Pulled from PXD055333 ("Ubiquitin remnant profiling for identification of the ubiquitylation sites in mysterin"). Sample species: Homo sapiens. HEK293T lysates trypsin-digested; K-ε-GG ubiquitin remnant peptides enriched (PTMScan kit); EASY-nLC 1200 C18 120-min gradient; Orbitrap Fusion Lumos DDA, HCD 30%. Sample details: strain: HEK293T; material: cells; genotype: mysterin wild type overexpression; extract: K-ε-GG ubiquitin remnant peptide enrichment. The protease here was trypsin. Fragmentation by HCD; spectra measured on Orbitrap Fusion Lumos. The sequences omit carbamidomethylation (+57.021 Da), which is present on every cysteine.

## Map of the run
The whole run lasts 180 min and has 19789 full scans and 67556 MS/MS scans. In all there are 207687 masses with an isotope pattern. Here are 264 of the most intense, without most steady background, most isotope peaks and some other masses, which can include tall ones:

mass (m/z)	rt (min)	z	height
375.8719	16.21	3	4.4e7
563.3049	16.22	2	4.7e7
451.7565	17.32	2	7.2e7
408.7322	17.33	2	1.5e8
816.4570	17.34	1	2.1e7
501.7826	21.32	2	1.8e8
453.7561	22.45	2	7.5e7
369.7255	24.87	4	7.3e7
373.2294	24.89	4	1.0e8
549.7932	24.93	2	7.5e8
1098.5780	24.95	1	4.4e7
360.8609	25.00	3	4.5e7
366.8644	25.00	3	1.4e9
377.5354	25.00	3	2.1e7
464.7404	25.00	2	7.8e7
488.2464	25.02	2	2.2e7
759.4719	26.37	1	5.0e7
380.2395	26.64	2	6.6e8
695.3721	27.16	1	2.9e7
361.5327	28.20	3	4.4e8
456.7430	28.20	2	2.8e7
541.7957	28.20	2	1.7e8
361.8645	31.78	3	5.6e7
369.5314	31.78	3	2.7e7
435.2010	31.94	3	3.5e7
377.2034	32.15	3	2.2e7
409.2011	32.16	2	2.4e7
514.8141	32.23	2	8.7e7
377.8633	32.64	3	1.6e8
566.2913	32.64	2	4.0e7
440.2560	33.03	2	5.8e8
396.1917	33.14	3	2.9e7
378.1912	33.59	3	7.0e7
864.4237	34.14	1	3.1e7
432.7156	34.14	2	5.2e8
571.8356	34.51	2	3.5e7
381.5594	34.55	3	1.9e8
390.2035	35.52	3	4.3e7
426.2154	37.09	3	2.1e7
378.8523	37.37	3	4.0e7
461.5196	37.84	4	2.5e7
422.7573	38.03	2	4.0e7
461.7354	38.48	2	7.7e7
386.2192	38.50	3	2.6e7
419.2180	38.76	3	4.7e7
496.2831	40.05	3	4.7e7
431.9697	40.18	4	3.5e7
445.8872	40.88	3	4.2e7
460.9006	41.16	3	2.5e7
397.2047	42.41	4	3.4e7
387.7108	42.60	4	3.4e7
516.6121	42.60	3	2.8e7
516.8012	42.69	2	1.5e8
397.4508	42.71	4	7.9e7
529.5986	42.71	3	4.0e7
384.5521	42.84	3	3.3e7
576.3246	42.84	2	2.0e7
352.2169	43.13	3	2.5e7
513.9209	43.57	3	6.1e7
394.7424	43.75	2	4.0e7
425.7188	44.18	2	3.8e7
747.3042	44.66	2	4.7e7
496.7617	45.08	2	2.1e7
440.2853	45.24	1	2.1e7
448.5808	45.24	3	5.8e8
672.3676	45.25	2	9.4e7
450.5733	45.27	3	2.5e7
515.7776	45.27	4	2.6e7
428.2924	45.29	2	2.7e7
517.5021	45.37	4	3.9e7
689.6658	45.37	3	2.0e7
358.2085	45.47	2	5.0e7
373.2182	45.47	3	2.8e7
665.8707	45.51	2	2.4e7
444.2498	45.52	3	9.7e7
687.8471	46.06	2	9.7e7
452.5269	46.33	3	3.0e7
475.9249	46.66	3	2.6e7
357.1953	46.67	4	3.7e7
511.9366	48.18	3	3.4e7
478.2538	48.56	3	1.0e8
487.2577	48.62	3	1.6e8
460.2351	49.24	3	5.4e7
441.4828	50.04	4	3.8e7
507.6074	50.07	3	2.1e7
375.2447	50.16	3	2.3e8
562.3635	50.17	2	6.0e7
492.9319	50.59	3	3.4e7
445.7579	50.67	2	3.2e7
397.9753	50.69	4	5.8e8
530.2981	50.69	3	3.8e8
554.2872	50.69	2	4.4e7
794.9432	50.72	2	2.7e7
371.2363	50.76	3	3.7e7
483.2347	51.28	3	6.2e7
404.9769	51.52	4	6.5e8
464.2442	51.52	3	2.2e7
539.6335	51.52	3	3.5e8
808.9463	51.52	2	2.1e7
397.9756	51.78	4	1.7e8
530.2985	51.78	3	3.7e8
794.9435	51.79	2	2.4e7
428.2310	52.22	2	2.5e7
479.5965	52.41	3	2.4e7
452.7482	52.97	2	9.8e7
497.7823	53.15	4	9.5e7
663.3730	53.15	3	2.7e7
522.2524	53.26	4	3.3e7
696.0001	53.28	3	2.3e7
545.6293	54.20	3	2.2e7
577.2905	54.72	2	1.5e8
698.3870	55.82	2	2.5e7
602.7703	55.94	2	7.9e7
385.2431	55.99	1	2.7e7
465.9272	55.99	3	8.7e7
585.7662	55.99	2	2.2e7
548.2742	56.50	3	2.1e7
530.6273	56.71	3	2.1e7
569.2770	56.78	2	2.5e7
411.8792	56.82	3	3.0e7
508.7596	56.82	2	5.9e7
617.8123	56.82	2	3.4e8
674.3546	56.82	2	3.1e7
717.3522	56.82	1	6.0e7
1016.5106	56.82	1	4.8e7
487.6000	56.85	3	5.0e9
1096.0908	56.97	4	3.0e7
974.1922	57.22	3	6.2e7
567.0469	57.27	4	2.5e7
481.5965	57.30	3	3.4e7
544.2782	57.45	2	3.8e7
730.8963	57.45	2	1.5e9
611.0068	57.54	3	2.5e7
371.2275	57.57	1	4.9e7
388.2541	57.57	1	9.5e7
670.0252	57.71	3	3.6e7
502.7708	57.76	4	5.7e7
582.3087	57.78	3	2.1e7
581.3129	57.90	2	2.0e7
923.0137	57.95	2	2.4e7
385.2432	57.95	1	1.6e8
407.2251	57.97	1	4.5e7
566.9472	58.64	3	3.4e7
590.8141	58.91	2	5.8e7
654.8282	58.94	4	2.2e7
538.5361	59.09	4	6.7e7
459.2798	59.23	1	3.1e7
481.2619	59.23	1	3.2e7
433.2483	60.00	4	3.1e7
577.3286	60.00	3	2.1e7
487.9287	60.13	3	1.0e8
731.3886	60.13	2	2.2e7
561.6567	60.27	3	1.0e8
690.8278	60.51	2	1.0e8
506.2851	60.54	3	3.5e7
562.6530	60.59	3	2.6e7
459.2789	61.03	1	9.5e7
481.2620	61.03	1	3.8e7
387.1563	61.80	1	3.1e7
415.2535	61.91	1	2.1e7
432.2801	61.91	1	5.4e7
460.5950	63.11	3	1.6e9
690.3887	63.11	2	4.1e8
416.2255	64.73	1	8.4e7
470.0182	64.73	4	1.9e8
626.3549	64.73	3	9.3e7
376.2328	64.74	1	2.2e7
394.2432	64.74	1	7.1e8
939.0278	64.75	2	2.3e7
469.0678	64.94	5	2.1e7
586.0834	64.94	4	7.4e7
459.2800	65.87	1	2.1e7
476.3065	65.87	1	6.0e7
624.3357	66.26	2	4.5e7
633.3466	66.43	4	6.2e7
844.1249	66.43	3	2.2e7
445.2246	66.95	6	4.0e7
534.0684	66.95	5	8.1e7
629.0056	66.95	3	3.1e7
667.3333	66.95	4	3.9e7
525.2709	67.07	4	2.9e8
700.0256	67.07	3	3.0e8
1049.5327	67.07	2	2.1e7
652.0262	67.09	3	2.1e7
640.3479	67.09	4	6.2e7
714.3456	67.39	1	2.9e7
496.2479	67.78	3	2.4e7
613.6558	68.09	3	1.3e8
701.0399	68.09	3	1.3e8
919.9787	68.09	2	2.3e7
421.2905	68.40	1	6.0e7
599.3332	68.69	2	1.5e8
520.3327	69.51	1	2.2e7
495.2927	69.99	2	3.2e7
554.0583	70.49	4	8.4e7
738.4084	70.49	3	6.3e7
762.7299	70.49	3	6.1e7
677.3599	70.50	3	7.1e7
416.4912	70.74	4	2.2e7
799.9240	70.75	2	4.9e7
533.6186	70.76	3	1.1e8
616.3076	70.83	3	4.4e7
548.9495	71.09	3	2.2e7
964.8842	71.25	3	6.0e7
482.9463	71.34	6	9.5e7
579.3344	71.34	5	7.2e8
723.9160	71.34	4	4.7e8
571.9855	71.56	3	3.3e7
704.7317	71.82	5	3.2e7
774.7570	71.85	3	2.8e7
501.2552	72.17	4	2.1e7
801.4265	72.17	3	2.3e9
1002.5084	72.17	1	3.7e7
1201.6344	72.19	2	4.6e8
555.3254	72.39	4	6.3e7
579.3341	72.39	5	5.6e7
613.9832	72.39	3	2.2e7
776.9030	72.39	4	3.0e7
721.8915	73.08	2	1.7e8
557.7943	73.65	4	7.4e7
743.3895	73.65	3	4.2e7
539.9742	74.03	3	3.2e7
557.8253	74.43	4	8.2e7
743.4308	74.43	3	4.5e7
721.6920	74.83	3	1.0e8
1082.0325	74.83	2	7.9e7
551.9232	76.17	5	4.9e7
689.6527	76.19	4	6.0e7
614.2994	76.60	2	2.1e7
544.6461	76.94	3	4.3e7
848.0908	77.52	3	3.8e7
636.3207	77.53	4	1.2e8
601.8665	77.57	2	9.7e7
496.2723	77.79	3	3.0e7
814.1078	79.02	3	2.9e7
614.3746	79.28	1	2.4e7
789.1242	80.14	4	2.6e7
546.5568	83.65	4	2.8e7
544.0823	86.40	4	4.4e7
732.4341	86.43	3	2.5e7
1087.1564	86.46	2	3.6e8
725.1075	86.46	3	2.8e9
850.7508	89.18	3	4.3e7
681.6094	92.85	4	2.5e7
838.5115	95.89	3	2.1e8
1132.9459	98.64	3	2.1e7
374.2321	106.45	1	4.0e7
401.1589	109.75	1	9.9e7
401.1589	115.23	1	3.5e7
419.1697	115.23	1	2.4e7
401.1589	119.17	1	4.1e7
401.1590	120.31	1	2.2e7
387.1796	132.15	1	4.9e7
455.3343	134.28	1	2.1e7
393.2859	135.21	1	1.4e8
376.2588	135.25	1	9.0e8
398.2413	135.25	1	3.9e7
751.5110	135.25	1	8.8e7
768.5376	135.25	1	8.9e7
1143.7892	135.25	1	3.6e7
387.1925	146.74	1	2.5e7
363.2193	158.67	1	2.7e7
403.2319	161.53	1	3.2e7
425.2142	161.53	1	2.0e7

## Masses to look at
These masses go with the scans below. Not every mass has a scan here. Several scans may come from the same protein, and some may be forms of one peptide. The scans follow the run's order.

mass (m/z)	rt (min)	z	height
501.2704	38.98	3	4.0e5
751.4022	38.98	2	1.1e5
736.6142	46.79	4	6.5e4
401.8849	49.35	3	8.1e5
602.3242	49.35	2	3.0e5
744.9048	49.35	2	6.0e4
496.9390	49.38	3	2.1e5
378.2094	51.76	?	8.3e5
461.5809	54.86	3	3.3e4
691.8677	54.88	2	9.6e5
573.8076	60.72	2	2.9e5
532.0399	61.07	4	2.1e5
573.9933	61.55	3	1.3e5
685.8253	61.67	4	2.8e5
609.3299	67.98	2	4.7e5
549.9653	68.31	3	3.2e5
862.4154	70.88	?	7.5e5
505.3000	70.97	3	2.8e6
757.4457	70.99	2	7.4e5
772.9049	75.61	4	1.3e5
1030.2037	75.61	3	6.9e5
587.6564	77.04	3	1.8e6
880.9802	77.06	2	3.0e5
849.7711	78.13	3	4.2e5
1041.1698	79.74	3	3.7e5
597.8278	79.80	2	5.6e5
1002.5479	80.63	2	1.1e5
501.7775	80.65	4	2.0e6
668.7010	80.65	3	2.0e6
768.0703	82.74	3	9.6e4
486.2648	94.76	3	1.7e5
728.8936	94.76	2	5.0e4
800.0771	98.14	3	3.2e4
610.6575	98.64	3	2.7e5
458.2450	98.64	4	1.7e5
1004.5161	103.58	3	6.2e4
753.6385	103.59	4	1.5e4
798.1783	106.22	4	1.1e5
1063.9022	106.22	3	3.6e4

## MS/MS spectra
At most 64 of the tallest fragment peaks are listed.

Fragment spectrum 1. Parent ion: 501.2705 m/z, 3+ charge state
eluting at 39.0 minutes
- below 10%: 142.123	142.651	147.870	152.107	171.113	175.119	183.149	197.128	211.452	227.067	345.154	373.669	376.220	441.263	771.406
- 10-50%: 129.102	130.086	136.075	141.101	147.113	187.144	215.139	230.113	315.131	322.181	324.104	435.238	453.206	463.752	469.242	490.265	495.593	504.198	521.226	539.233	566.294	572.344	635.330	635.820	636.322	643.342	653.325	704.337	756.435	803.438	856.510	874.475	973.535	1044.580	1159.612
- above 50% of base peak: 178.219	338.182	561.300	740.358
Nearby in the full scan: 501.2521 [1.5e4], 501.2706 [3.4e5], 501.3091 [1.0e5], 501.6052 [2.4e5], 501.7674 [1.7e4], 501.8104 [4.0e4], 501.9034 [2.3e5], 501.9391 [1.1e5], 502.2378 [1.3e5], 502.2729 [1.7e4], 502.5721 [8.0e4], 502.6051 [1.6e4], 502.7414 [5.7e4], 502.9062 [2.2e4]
Match: LTQDAVAK(+114.04)ANQTK [almost certain]
Protein: RNA transcription, translation and transport factor protein (RTRAF, Q9Y224)
Matched peaks: y1 at 147.11 | y3 at 376.22 | y4 at 490.27 | y5 at 561.30 | y6 at 803.44 | y7 at 874.48 | y8 at 973.54 | y9 at 1044.58 | y10 at 1159.61 | b2 at 215.14 | y1-H2O at 129.10 | y1-NH3 at 130.09 | y11-H2O 2+ at 635.33 | y11-NH3 2+ at 635.82 | b2-H2O at 197.13 | a2 at 187.14 | prec-NH3 3+ at 495.59 | int(QDA) at 315.13 | y11-NH3 2+ isotope at 636.32

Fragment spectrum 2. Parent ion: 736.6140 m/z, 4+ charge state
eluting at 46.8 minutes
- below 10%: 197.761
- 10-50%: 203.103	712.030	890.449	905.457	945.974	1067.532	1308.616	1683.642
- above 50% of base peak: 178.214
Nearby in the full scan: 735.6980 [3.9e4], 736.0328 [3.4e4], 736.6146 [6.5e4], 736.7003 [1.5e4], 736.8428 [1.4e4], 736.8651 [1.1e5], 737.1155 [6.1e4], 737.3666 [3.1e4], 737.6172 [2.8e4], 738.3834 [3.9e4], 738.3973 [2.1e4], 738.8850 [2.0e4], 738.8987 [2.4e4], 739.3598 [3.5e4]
Match: TETAAHSLPQQTK(+114.04)KPESEGYLQEEK [less likely] / TETAAHSLPQQTKK(+114.04)PESEGYLQEEK [less likely]
Protein: Centrosomal protein of 55 kDa (CEP55, Q53EZ4), if the peptide is right
Matched peaks for the first candidate: y3 2+ at 203.10 | y11 at 1308.62 | y14 2+ at 890.45 | y15-NH3 2+ at 945.97

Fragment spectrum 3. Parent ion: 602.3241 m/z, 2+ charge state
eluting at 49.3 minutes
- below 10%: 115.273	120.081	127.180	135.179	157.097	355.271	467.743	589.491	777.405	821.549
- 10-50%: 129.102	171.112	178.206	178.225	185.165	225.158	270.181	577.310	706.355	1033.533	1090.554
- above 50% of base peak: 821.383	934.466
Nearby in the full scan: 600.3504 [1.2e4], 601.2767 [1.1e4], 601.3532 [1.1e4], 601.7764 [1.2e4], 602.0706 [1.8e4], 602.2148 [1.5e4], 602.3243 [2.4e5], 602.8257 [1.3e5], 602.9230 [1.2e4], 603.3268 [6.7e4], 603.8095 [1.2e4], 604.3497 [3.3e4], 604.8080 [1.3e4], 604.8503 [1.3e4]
Match: IGVLDEGK(+114.04)MK [highly likely]
Protein: Small ribosomal subunit protein uS4 (RPS9, P46781)
Matched peaks: y4 at 577.31 | y5 at 706.36 | y6 at 821.38 | y7 at 934.47 | y8 at 1033.53 | y9 at 1090.55 | b2 at 171.11 | b3 at 270.18 | y1-H2O at 129.10 | int(GV) at 157.10

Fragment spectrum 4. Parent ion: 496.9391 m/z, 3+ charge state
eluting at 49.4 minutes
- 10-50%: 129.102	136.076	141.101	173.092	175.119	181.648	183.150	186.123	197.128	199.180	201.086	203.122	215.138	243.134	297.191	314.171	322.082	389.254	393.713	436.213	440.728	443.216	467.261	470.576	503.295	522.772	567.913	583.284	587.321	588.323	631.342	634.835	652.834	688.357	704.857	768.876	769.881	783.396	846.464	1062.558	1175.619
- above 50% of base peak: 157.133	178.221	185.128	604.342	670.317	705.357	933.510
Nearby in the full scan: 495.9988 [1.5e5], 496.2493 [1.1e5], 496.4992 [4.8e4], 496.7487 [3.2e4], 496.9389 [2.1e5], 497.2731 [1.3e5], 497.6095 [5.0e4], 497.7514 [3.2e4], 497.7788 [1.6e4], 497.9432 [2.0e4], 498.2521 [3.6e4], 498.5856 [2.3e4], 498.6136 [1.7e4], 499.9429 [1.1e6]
Match: IAELESK(+114.04)TNTLR [almost certain]
Protein: Centrosomal protein of 55 kDa (CEP55, Q53EZ4)
Matched peaks: y1 at 175.12 | y3 at 389.25 | y4 at 503.30 | y5 at 604.34 | y6 at 846.46 | y7 at 933.51 | y7 2+ at 467.26 | y8 at 1062.56 | y9 at 1175.62 | y9 2+ at 588.32 | y10 2+ at 652.83 | y11 2+ at 688.36 | b2 at 185.13 | b3 at 314.17 | y3-H2O 2+ at 186.12 | y5-NH3 at 587.32 | y8-H2O 2+ at 522.77 | a2 at 157.13 | int(AE-CO) at 173.09 | int(TL-H2O) at 197.13 | int(AE) at 201.09 | int(TL) at 215.14 | int(EL) at 243.13 | int(AELE) at 443.22

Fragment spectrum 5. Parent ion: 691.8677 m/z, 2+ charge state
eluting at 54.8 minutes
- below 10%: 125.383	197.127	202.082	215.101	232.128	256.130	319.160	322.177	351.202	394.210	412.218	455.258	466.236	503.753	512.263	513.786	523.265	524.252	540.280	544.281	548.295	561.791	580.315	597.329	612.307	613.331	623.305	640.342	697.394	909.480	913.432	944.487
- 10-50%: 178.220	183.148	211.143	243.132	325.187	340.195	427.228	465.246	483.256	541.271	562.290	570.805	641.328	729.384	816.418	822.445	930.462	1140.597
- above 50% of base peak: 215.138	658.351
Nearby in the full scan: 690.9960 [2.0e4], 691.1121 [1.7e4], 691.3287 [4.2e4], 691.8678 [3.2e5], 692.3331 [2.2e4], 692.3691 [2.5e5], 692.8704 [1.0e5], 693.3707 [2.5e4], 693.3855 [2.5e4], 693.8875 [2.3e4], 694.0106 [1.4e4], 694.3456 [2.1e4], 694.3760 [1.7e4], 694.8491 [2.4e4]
Match: EIPLNSAPK(+114.04)SNV [almost certain]
Protein: Protein SYS1 homolog (SYS1, Q8N2H4)
Matched peaks: y2 at 232.13 | y3 at 319.16 | y5 at 658.35 | y6 at 729.38 | y7 at 816.42 | y8 at 930.46 | y10 at 1140.60 | y10 2+ at 570.81 | b2 at 243.13 | y2-NH3 at 215.10 | y5-H2O at 640.34 | y5-NH3 at 641.33 | y8-NH3 at 913.43 | y10-H2O 2+ at 561.79 | y10-NH3 2+ at 562.29 | b3-H2O at 322.18 | a2 at 215.14 | int(IP-CO) at 183.15 | int(NS) at 202.08 | int(IP) at 211.14 | int(SAP) at 256.13 | int(PLN) at 325.19 | int(PK(+114.04)) at 340.20 | int(PLNS) at 412.22 | int(PK(+114.04)S) at 427.23 | int(PLNSA) at 483.26 | int(PK(+114.04)SN) at 541.27

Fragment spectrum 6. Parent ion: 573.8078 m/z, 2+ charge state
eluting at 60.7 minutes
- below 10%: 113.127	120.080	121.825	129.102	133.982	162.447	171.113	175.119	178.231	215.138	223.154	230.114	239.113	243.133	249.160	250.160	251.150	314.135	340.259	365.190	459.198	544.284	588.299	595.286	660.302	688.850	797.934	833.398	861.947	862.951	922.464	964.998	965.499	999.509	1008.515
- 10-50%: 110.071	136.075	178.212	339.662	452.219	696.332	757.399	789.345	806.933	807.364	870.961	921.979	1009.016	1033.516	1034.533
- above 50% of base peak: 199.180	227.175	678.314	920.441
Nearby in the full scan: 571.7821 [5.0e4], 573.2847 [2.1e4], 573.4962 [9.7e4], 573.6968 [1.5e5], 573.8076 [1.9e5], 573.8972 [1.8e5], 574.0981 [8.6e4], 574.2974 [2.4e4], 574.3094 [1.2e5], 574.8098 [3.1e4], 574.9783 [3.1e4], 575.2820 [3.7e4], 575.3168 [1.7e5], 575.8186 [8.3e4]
Match: unknown

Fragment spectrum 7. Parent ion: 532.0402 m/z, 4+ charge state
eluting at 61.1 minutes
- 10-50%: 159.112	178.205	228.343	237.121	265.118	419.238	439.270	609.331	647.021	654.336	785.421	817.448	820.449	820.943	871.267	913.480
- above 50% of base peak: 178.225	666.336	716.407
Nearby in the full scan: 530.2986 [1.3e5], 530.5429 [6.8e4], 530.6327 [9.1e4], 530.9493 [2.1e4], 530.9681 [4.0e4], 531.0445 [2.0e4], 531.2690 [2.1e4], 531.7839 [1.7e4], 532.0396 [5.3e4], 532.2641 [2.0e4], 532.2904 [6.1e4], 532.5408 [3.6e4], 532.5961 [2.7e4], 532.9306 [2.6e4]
Match: not identified

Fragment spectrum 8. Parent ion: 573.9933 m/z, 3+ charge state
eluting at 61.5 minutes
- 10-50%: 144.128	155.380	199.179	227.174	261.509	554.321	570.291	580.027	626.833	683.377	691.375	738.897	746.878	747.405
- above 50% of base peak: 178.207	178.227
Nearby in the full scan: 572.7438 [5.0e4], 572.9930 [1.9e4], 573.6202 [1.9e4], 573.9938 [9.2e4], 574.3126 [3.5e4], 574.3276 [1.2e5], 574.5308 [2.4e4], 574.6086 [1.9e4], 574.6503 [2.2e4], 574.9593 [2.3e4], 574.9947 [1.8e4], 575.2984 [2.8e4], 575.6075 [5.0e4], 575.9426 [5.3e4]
Match: ILQLLAETFHHK(+114.04)R [almost certain]
Protein: tRNA (34-2'-O)-methyltransferase regulator WDR6 (WDR6, Q9NNW5)
Matched peaks: y3 at 554.32 | y4 at 691.38 | y8 2+ at 570.29 | y9 2+ at 626.83 | y10 2+ at 683.38 | y11 2+ at 747.41 | b2 at 227.17 | y11-NH3 2+ at 738.90 | a2 at 199.18

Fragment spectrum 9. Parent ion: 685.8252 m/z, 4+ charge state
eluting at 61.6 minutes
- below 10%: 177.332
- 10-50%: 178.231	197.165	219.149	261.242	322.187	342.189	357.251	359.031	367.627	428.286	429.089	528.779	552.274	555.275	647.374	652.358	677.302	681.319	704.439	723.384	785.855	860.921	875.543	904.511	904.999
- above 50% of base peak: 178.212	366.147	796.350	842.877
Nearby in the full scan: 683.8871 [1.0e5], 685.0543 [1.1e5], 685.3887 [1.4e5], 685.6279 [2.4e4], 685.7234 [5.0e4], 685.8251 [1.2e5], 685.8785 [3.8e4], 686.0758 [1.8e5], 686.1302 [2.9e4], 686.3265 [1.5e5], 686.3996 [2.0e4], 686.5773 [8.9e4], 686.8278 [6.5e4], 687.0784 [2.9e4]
Match: KLTALDYHNPAGFNCK(+114.04)DETEFR [less likely] / K(+114.04)LTALDYHNPAGFNCKDETEFR [less likely]
Protein: RNA transcription, translation and transport factor protein (RTRAF, Q9Y224), if the peptide is right
Matched peaks for the first candidate: y2 at 322.19 | y4 at 552.27 | y5 at 681.32 | y6 at 796.35 | y13 2+ at 842.88 | b9 2+ at 528.78

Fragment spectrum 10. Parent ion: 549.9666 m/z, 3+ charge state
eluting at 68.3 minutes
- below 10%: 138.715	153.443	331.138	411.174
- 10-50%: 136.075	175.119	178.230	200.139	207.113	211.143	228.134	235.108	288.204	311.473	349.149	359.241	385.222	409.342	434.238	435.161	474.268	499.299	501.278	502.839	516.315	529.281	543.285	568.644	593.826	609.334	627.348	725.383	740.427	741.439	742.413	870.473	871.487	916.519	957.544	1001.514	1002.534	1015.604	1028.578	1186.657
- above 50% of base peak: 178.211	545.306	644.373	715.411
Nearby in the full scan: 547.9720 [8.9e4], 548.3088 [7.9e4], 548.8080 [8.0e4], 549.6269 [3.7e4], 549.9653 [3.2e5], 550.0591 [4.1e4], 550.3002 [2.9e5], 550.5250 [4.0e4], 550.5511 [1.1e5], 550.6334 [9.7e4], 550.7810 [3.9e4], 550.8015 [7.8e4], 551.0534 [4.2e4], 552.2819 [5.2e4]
Match: FSNISAAK(+114.04)AVADAIR [almost certain]
Protein: T-complex protein 1 subunit delta (CCT4, P50991)
Matched peaks: y1 at 175.12 | y2 at 288.20 | y3 at 359.24 | y4 at 474.27 | y5 at 545.31 | y6 at 644.37 | y7 at 715.41 | y8 at 957.54 | y9 at 1028.58 | y11 at 1186.66 | y11 2+ at 593.83 | b2 at 235.11 | b3 at 349.15 | y6-NH3 at 627.35 | b3-H2O at 331.14 | a2 at 207.11 | int(NI-CO) at 200.14 | int(NI) at 228.13 | int(AAK(+114.04)) at 385.22

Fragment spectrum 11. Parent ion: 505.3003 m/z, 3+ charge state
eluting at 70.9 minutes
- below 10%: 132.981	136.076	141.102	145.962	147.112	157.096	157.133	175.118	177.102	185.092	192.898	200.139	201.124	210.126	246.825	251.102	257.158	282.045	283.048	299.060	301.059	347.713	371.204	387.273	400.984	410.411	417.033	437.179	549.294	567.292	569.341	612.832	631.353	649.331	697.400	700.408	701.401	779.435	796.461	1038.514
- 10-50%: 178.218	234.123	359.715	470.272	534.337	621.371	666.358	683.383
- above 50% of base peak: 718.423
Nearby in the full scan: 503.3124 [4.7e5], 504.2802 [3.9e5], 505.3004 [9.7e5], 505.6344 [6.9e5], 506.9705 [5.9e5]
Match: K(+114.04)QVVNIPSFIVR [almost certain]
Protein: Small ribosomal subunit protein uS4 (RPS9, P46781)
Matched peaks: y1 at 175.12 | y3 at 387.27 | y4 at 534.34 | y5 at 621.37 | y6 at 718.42 | y6 2+ at 359.72 | b2 at 371.20 | b3 at 470.27 | b4 at 569.34 | b5 at 683.38 | b6 at 796.46 | y2-NH3 at 257.16 | y6-H2O at 700.41 | y6-NH3 at 701.40 | b2-H2O 2+ at 177.10 | b5-NH3 at 666.36 | b6-NH3 at 779.44 | int(PS-CO) at 157.10 | int(PS) at 185.09

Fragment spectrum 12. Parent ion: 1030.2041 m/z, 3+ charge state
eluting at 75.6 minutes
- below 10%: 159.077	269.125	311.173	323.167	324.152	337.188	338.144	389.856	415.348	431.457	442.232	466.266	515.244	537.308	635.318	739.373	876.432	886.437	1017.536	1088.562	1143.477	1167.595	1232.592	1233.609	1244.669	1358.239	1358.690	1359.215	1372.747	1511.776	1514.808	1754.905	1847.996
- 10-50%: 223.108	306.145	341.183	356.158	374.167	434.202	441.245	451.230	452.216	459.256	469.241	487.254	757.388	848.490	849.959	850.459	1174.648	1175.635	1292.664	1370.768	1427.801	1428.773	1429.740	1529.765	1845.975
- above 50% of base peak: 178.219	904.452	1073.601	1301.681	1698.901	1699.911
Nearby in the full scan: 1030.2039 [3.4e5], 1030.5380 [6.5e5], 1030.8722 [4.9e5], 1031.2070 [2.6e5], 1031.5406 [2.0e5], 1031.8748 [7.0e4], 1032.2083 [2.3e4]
Match: GTQSLPTASASK(+114.04)FPSSGPVTPQPTALTFAK [highly likely]
Protein: Lipid droplet-regulating VLDL assembly factor AUP1 (AUP1, Q9Y679)
Matched peaks: y4 at 466.27 | y8 at 848.49 | y10 at 1073.60 | y10 2+ at 537.31 | y11 at 1174.65 | y13 at 1370.77 | y14 at 1427.80 | y15 at 1514.81 | y17 at 1698.90 | y17 2+ at 849.96 | y18 at 1845.98 | y25 2+ at 1301.68 | y26 2+ at 1358.24 | b2 at 159.08 | b4 at 374.17 | b5 at 487.25 | y25-H2O 2+ at 1292.66 | b3-H2O at 269.13 | b4-H2O at 356.16 | b5-H2O at 469.24 | a5 at 459.26 | int(SGPV) at 341.18 | int(PTASAS) at 515.24 | y17 2+ isotope at 850.46 | y17 isotope at 1699.91

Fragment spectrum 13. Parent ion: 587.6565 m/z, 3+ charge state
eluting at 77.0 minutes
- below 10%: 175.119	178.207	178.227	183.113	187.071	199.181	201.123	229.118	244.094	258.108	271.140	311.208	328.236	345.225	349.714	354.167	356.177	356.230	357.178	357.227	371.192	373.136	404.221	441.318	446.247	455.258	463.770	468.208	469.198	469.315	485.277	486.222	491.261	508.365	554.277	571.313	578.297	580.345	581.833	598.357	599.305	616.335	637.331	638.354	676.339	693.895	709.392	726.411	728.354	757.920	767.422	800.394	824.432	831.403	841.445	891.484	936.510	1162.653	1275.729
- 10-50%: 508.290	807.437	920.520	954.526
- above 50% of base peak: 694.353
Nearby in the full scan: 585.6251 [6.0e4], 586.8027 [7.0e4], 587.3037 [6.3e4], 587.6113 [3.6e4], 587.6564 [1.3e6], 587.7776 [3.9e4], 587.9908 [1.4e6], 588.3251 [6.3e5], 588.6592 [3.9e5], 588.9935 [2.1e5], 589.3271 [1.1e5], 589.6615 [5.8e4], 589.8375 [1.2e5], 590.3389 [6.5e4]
Match: LDQELK(+114.04)LIGEYGLR [almost certain]
Protein: Small ribosomal subunit protein uS4 (RPS9, P46781)
Matched peaks: y1 at 175.12 | y3 at 345.23 | y4 at 508.29 | y5 at 637.33 | y6 at 694.35 | y7 at 807.44 | y7 2+ at 404.22 | y8 at 920.52 | y9 at 1162.65 | y9 2+ at 581.83 | y10 at 1275.73 | y13 2+ at 824.43 | b2 at 229.12 | b3 at 357.18 | b4 at 486.22 | b5 at 599.31 | b6 at 841.45 | b7 at 954.53 | y4-NH3 at 491.26 | y6-H2O at 676.34 | y11-H2O 2+ at 693.90 | y12-H2O 2+ at 757.92 | b4-H2O at 468.21 | b4-NH3 at 469.20 | b7-H2O at 936.51 | a2 at 201.12 | a5 at 571.31 | int(GE) at 187.07 | int(DQ) at 244.09 | int(QE) at 258.11 | int(LK(+114.04)-CO) at 328.24 | int(LK(+114.04)) at 356.23 | int(QEL) at 371.19 | int(DQE) at 373.14 | int(LK(+114.04)L) at 469.32 | int(ELK(+114.04)L) at 598.36

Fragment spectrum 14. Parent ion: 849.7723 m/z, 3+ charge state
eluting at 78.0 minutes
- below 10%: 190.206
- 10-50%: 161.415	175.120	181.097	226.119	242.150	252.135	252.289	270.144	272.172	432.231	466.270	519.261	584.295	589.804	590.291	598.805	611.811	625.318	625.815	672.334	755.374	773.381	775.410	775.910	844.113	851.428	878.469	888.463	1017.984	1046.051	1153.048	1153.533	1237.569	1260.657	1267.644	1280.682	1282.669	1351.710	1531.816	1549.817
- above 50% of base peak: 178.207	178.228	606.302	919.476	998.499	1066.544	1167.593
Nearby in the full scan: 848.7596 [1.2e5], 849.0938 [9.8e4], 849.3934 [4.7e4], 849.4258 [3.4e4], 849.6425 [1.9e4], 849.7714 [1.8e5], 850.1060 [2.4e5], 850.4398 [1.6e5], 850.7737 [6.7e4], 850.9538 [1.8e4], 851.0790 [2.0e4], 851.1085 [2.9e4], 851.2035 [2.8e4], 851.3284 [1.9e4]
Match: FPSSGPVTPQPTALTFAK(+114.04)SSWAR [almost certain]
Protein: Lipid droplet-regulating VLDL assembly factor AUP1 (AUP1, Q9Y679)
Matched peaks: y1 at 175.12 | y3 at 432.23 | y4 at 519.26 | y5 at 606.30 | y7 at 919.48 | y8 at 1066.54 | y9 at 1167.59 | y9 2+ at 584.30 | y10 at 1280.68 | y11 at 1351.71 | y13 at 1549.82 | y13 2+ at 775.41 | b7 at 672.33 | b8 at 773.38 | b10 at 998.50 | b13 at 1267.64 | y13-H2O at 1531.82 | b8-H2O at 755.37 | int(PQ) at 226.12 | int(PTA-H2O) at 252.14 | int(PTA) at 270.14 | y13 2+ isotope at 775.91

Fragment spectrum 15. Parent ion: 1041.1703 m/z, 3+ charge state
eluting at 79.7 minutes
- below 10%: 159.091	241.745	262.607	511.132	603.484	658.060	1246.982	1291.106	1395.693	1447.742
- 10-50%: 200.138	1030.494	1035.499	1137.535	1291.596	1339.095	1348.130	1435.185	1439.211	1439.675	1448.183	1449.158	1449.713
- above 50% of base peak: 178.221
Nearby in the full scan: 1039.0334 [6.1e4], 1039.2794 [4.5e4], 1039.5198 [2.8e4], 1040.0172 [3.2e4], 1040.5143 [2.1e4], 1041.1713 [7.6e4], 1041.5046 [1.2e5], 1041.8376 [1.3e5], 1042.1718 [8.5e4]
Match: no reliable match

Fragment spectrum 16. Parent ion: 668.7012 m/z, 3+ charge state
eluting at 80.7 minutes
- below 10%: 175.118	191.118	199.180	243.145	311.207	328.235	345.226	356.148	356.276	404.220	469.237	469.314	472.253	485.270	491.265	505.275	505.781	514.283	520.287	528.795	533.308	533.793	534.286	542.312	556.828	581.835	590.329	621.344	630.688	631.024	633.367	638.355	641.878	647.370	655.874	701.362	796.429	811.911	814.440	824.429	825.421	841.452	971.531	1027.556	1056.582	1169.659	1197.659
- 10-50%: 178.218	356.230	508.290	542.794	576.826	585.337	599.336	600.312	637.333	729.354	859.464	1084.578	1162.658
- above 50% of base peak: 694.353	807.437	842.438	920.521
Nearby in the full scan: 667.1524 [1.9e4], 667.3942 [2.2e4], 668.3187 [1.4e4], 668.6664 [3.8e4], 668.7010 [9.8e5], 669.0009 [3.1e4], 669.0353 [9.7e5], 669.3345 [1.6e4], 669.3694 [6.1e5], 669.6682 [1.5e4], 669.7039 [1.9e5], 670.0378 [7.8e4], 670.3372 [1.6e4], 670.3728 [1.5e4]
Compared with scan 13, the neutral mass is about 243.13 Da heavier. The peaks in common include that scan's y4, y5, y6, y7, y7 2+, y8, y9 and y9 2+. Moved by the same mass: scan 13's b2 to 472.25 (b4 here), b3 to 600.31 (b5 here), b4 to 729.35 (b6 here), b5 to 842.44 (b7 here), b6 to 1084.58 (b8 here).
Match: SRLDQELK(+114.04)LIGEYGLR [almost certain]
Protein: Small ribosomal subunit protein uS4 (RPS9, P46781)
Matched peaks: y1 at 175.12 | y3 at 345.23 | y4 at 508.29 | y5 at 637.33 | y6 at 694.35 | y7 at 807.44 | y7 2+ at 404.22 | y8 at 920.52 | y9 at 1162.66 | y9 2+ at 581.84 | b4 at 472.25 | b5 at 600.31 | b6 at 729.35 | b7 at 842.44 | b8 at 1084.58 | b8 2+ at 542.79 | b9 at 1197.66 | b9 2+ at 599.34 | b10 2+ at 655.87 | y4-NH3 at 491.27 | b7-NH3 at 825.42 | b8-H2O 2+ at 533.79 | b9-H2O 2+ at 590.33 | b10-NH3 2+ at 647.37 | a6 at 701.36 | a7 at 814.44 | a8 at 1056.58 | a9 at 1169.66 | int(LK(+114.04)-CO) at 328.24 | int(LK(+114.04)) at 356.23 | int(LK(+114.04)L) at 469.31 | int(ELK(+114.04)) at 485.27

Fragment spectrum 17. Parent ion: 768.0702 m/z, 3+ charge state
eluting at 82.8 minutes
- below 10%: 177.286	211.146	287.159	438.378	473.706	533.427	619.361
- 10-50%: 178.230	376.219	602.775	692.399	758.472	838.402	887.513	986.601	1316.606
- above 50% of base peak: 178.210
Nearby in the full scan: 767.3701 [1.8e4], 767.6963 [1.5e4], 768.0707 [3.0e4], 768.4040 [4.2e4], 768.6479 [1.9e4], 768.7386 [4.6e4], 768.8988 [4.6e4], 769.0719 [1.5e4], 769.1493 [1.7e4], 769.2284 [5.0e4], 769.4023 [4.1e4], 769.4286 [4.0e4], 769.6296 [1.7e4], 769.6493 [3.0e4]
Match: K(+114.04)LGGTIDDCELVEGLVLTQK [about even]
Protein: T-complex protein 1 subunit delta (CCT4, P50991), if the peptide is right
Matched peaks: y3 at 376.22 | y7 at 758.47 | y8 at 887.51 | b11 at 1316.61

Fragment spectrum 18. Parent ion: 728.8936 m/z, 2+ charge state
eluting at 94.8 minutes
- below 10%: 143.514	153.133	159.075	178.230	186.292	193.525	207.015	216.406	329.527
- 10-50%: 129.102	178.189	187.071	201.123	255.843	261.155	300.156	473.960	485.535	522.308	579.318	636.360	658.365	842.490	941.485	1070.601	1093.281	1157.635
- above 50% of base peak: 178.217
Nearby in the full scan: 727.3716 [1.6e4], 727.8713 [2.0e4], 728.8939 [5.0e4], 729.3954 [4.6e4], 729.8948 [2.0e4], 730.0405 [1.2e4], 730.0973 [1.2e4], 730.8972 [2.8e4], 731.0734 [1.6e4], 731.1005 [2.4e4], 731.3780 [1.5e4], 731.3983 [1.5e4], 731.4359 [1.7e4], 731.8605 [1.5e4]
Match: DALSDLALHFLNK [almost certain]
Protein: T-complex protein 1 subunit delta (CCT4, P50991)
Matched peaks: y2 at 261.16 | y5 at 658.37 | y7 at 842.49 | y9 at 1070.60 | y10 at 1157.64 | y10 2+ at 579.32 | b2 at 187.07 | b3 at 300.16 | y1-H2O at 129.10 | a2 at 159.08

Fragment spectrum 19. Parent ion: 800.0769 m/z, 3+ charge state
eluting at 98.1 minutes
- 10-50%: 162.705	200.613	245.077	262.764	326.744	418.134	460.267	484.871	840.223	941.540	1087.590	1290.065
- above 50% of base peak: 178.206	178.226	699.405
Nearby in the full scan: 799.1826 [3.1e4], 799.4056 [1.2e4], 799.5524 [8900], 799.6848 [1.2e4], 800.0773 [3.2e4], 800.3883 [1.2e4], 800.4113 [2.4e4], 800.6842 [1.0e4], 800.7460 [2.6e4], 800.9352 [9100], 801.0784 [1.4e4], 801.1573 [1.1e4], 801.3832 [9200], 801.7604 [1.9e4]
Match: (+42.01)-MDELQDVQLTEIK(+114.04)PLLNDK [about even]
Protein: Protein NDRG3 (NDRG3, Q9UGV2), if the peptide is right
Matched peaks: y6 at 699.41 | y7 at 941.54 | b3 at 418.13

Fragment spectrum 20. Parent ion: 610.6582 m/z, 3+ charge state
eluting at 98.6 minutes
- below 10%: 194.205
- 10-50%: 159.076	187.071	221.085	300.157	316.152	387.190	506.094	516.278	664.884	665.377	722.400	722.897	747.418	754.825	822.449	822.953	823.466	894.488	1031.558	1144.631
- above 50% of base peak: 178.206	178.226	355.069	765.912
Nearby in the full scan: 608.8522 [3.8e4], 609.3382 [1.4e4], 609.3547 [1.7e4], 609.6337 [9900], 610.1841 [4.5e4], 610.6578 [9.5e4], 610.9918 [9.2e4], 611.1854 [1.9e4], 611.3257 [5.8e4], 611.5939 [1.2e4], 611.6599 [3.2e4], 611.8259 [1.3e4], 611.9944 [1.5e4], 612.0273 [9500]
Relative to scan 18, this peptide measures about 373.18 Da heavier. Recurring here: scan 18's b2 and b3. Shifted by that mass, divided by the ion's charge: that scan's y5 to 1031.56 (y7 here), y10 2+ to 765.91 (y12 2+ here).
Match: DALSDLALHFLNK(+114.04)MK [highly likely] / DALSDLALHFLNKMK(+114.04) [less likely]
Protein: T-complex protein 1 subunit delta (CCT4, P50991)
Matched peaks for the first candidate: y5 at 747.42 | y6 at 894.49 | y7 at 1031.56 | y7 2+ at 516.28 | y8 at 1144.63 | y10 2+ at 664.88 | y11 2+ at 722.40 | y12 2+ at 765.91 | y13 2+ at 822.45 | b2 at 187.07 | b3 at 300.16 | b4 at 387.19 | a2 at 159.08 | int(LSD) at 316.15 | y11 2+ isotope at 722.90 | y13 2+ isotope at 822.95

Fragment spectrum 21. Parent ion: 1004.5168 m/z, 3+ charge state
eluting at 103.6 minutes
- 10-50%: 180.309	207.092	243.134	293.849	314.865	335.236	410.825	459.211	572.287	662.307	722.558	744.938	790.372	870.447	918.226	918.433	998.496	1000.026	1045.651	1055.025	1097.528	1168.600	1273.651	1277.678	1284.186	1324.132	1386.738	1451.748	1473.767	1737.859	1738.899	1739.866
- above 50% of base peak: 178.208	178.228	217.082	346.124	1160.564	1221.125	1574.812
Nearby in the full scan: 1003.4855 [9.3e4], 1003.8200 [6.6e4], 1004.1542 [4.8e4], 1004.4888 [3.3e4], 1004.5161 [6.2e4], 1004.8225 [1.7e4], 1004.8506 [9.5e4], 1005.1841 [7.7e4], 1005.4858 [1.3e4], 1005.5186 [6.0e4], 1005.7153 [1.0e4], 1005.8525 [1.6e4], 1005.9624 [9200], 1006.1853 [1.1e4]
Match: SEELLSQVQFLYTSLLK(+114.04)QQEEQTR [almost certain]
Protein: Centrosomal protein of 55 kDa (CEP55, Q53EZ4)
Matched peaks: y5 at 662.31 | y6 at 790.37 | y7 at 918.43 | y8 at 1160.56 | y9 at 1273.65 | y10 at 1386.74 | y11 at 1473.77 | y12 at 1574.81 | y13 at 1737.86 | b2 at 217.08 | b3 at 346.12 | b4 at 459.21 | b5 at 572.29 | b15 at 1738.90 | y16-NH3 2+ at 1055.03 | y18-NH3 2+ at 1168.60 | prec-H2O 3+ at 998.50 | int(EL) at 243.13

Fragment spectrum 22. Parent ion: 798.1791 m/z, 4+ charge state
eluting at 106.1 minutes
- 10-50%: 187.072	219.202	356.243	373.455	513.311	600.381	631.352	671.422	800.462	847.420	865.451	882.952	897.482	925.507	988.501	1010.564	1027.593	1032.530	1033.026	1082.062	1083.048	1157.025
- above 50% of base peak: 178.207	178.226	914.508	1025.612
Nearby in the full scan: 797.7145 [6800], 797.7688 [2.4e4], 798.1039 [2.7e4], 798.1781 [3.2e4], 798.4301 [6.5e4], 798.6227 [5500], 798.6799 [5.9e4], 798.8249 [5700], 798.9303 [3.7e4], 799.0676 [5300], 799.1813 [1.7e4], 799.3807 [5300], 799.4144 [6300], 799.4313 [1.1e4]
Match: EGLPVALDK(+114.04)HILGFDTGDAVLNEAAQILR [highly likely]
Protein: RNA transcription, translation and transport factor protein (RTRAF, Q9Y224)
Matched peaks: y5 at 600.38 | y6 at 671.42 | y7 at 800.46 | y8 at 914.51 | y9 at 1027.59 | b2 at 187.07 | b19 2+ at 1032.53 | b20 2+ at 1082.06 | y8-NH3 at 897.48 | y9-NH3 at 1010.56 | b18-NH3 2+ at 988.50 | b19 2+ isotope at 1033.03

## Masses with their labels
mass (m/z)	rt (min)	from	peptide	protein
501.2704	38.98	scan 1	LTQDAVAK(+114.04)ANQTK	RTRAF
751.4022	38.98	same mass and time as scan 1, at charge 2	LTQDAVAK(+114.04)ANQTK	RTRAF
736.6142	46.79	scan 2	TETAAHSLPQQTK(+114.04)KPESEGYLQEEK (only a guess)	CEP55, if the peptide is right
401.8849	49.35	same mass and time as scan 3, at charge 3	IGVLDEGK(+114.04)MK	RPS9
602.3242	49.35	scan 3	IGVLDEGK(+114.04)MK	RPS9
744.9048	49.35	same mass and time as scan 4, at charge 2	IAELESK(+114.04)TNTLR	CEP55
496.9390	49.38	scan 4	IAELESK(+114.04)TNTLR	CEP55
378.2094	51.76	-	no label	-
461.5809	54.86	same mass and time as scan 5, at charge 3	EIPLNSAPK(+114.04)SNV	SYS1
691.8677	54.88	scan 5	EIPLNSAPK(+114.04)SNV	SYS1
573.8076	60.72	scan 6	no label	-
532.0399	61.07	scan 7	no label	-
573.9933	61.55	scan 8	ILQLLAETFHHK(+114.04)R	WDR6
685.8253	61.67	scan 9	KLTALDYHNPAGFNCK(+114.04)DETEFR (only a guess)	RTRAF, if the peptide is right
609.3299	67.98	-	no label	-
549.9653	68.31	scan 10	FSNISAAK(+114.04)AVADAIR	CCT4
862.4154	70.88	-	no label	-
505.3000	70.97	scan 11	K(+114.04)QVVNIPSFIVR	RPS9
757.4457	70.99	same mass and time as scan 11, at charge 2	K(+114.04)QVVNIPSFIVR	RPS9
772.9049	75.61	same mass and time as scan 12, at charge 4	GTQSLPTASASK(+114.04)FPSSGPVTPQPTALTFAK	AUP1
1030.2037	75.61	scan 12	GTQSLPTASASK(+114.04)FPSSGPVTPQPTALTFAK	AUP1
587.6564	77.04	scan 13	LDQELK(+114.04)LIGEYGLR	RPS9
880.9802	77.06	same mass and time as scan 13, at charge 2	LDQELK(+114.04)LIGEYGLR	RPS9
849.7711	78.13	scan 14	FPSSGPVTPQPTALTFAK(+114.04)SSWAR	AUP1
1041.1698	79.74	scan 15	no label	-
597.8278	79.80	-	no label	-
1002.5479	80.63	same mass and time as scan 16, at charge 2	SRLDQELK(+114.04)LIGEYGLR	RPS9
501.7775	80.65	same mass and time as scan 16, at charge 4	SRLDQELK(+114.04)LIGEYGLR	RPS9
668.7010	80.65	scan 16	SRLDQELK(+114.04)LIGEYGLR	RPS9
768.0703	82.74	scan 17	K(+114.04)LGGTIDDCELVEGLVLTQK (uncertain)	CCT4, if the peptide is right
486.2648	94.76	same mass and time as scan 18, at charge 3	DALSDLALHFLNK	CCT4
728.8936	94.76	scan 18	DALSDLALHFLNK	CCT4
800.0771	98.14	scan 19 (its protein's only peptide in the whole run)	(+42.01)-MDELQDVQLTEIK(+114.04)PLLNDK (uncertain)	NDRG3, if the peptide is right (rests on one peptide)
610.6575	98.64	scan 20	DALSDLALHFLNK(+114.04)MK (site uncertain)	CCT4
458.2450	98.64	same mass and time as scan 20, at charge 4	DALSDLALHFLNK(+114.04)MK (site uncertain)	CCT4
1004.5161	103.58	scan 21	SEELLSQVQFLYTSLLK(+114.04)QQEEQTR	CEP55
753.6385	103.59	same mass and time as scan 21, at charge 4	SEELLSQVQFLYTSLLK(+114.04)QQEEQTR	CEP55
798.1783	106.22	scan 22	EGLPVALDK(+114.04)HILGFDTGDAVLNEAAQILR	RTRAF
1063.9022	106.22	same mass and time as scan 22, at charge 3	EGLPVALDK(+114.04)HILGFDTGDAVLNEAAQILR	RTRAF

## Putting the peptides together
- Scans 1 and 22: 2 peptides of RNA transcription, translation and transport factor protein (RTRAF, Q9Y224). These scans cover residues 164-205 of its 244 residues. Scan 9 may belong here too.
- Scans 3, 11, 13 and 16: 4 peptides of Small ribosomal subunit protein uS4 (RPS9, P46781). These scans cover residues 23-38, 84-93 and 139-150 of its 194 residues.
- Scans 4 and 21: 2 peptides of Centrosomal protein of 55 kDa (CEP55, Q53EZ4). These scans cover residues 139-150 and 325-348 of its 464 residues. Scan 2 may belong here too.
- Scans 10, 18 and 20: 3 peptides of T-complex protein 1 subunit delta (CCT4, P50991). These scans cover residues 35-49 and 307-321 of its 539 residues. Scan 17 may belong here too.
- Scans 12 and 14: 2 peptides of Lipid droplet-regulating VLDL assembly factor AUP1 (AUP1, Q9Y679). These scans cover residues 348-382 of its 410 residues.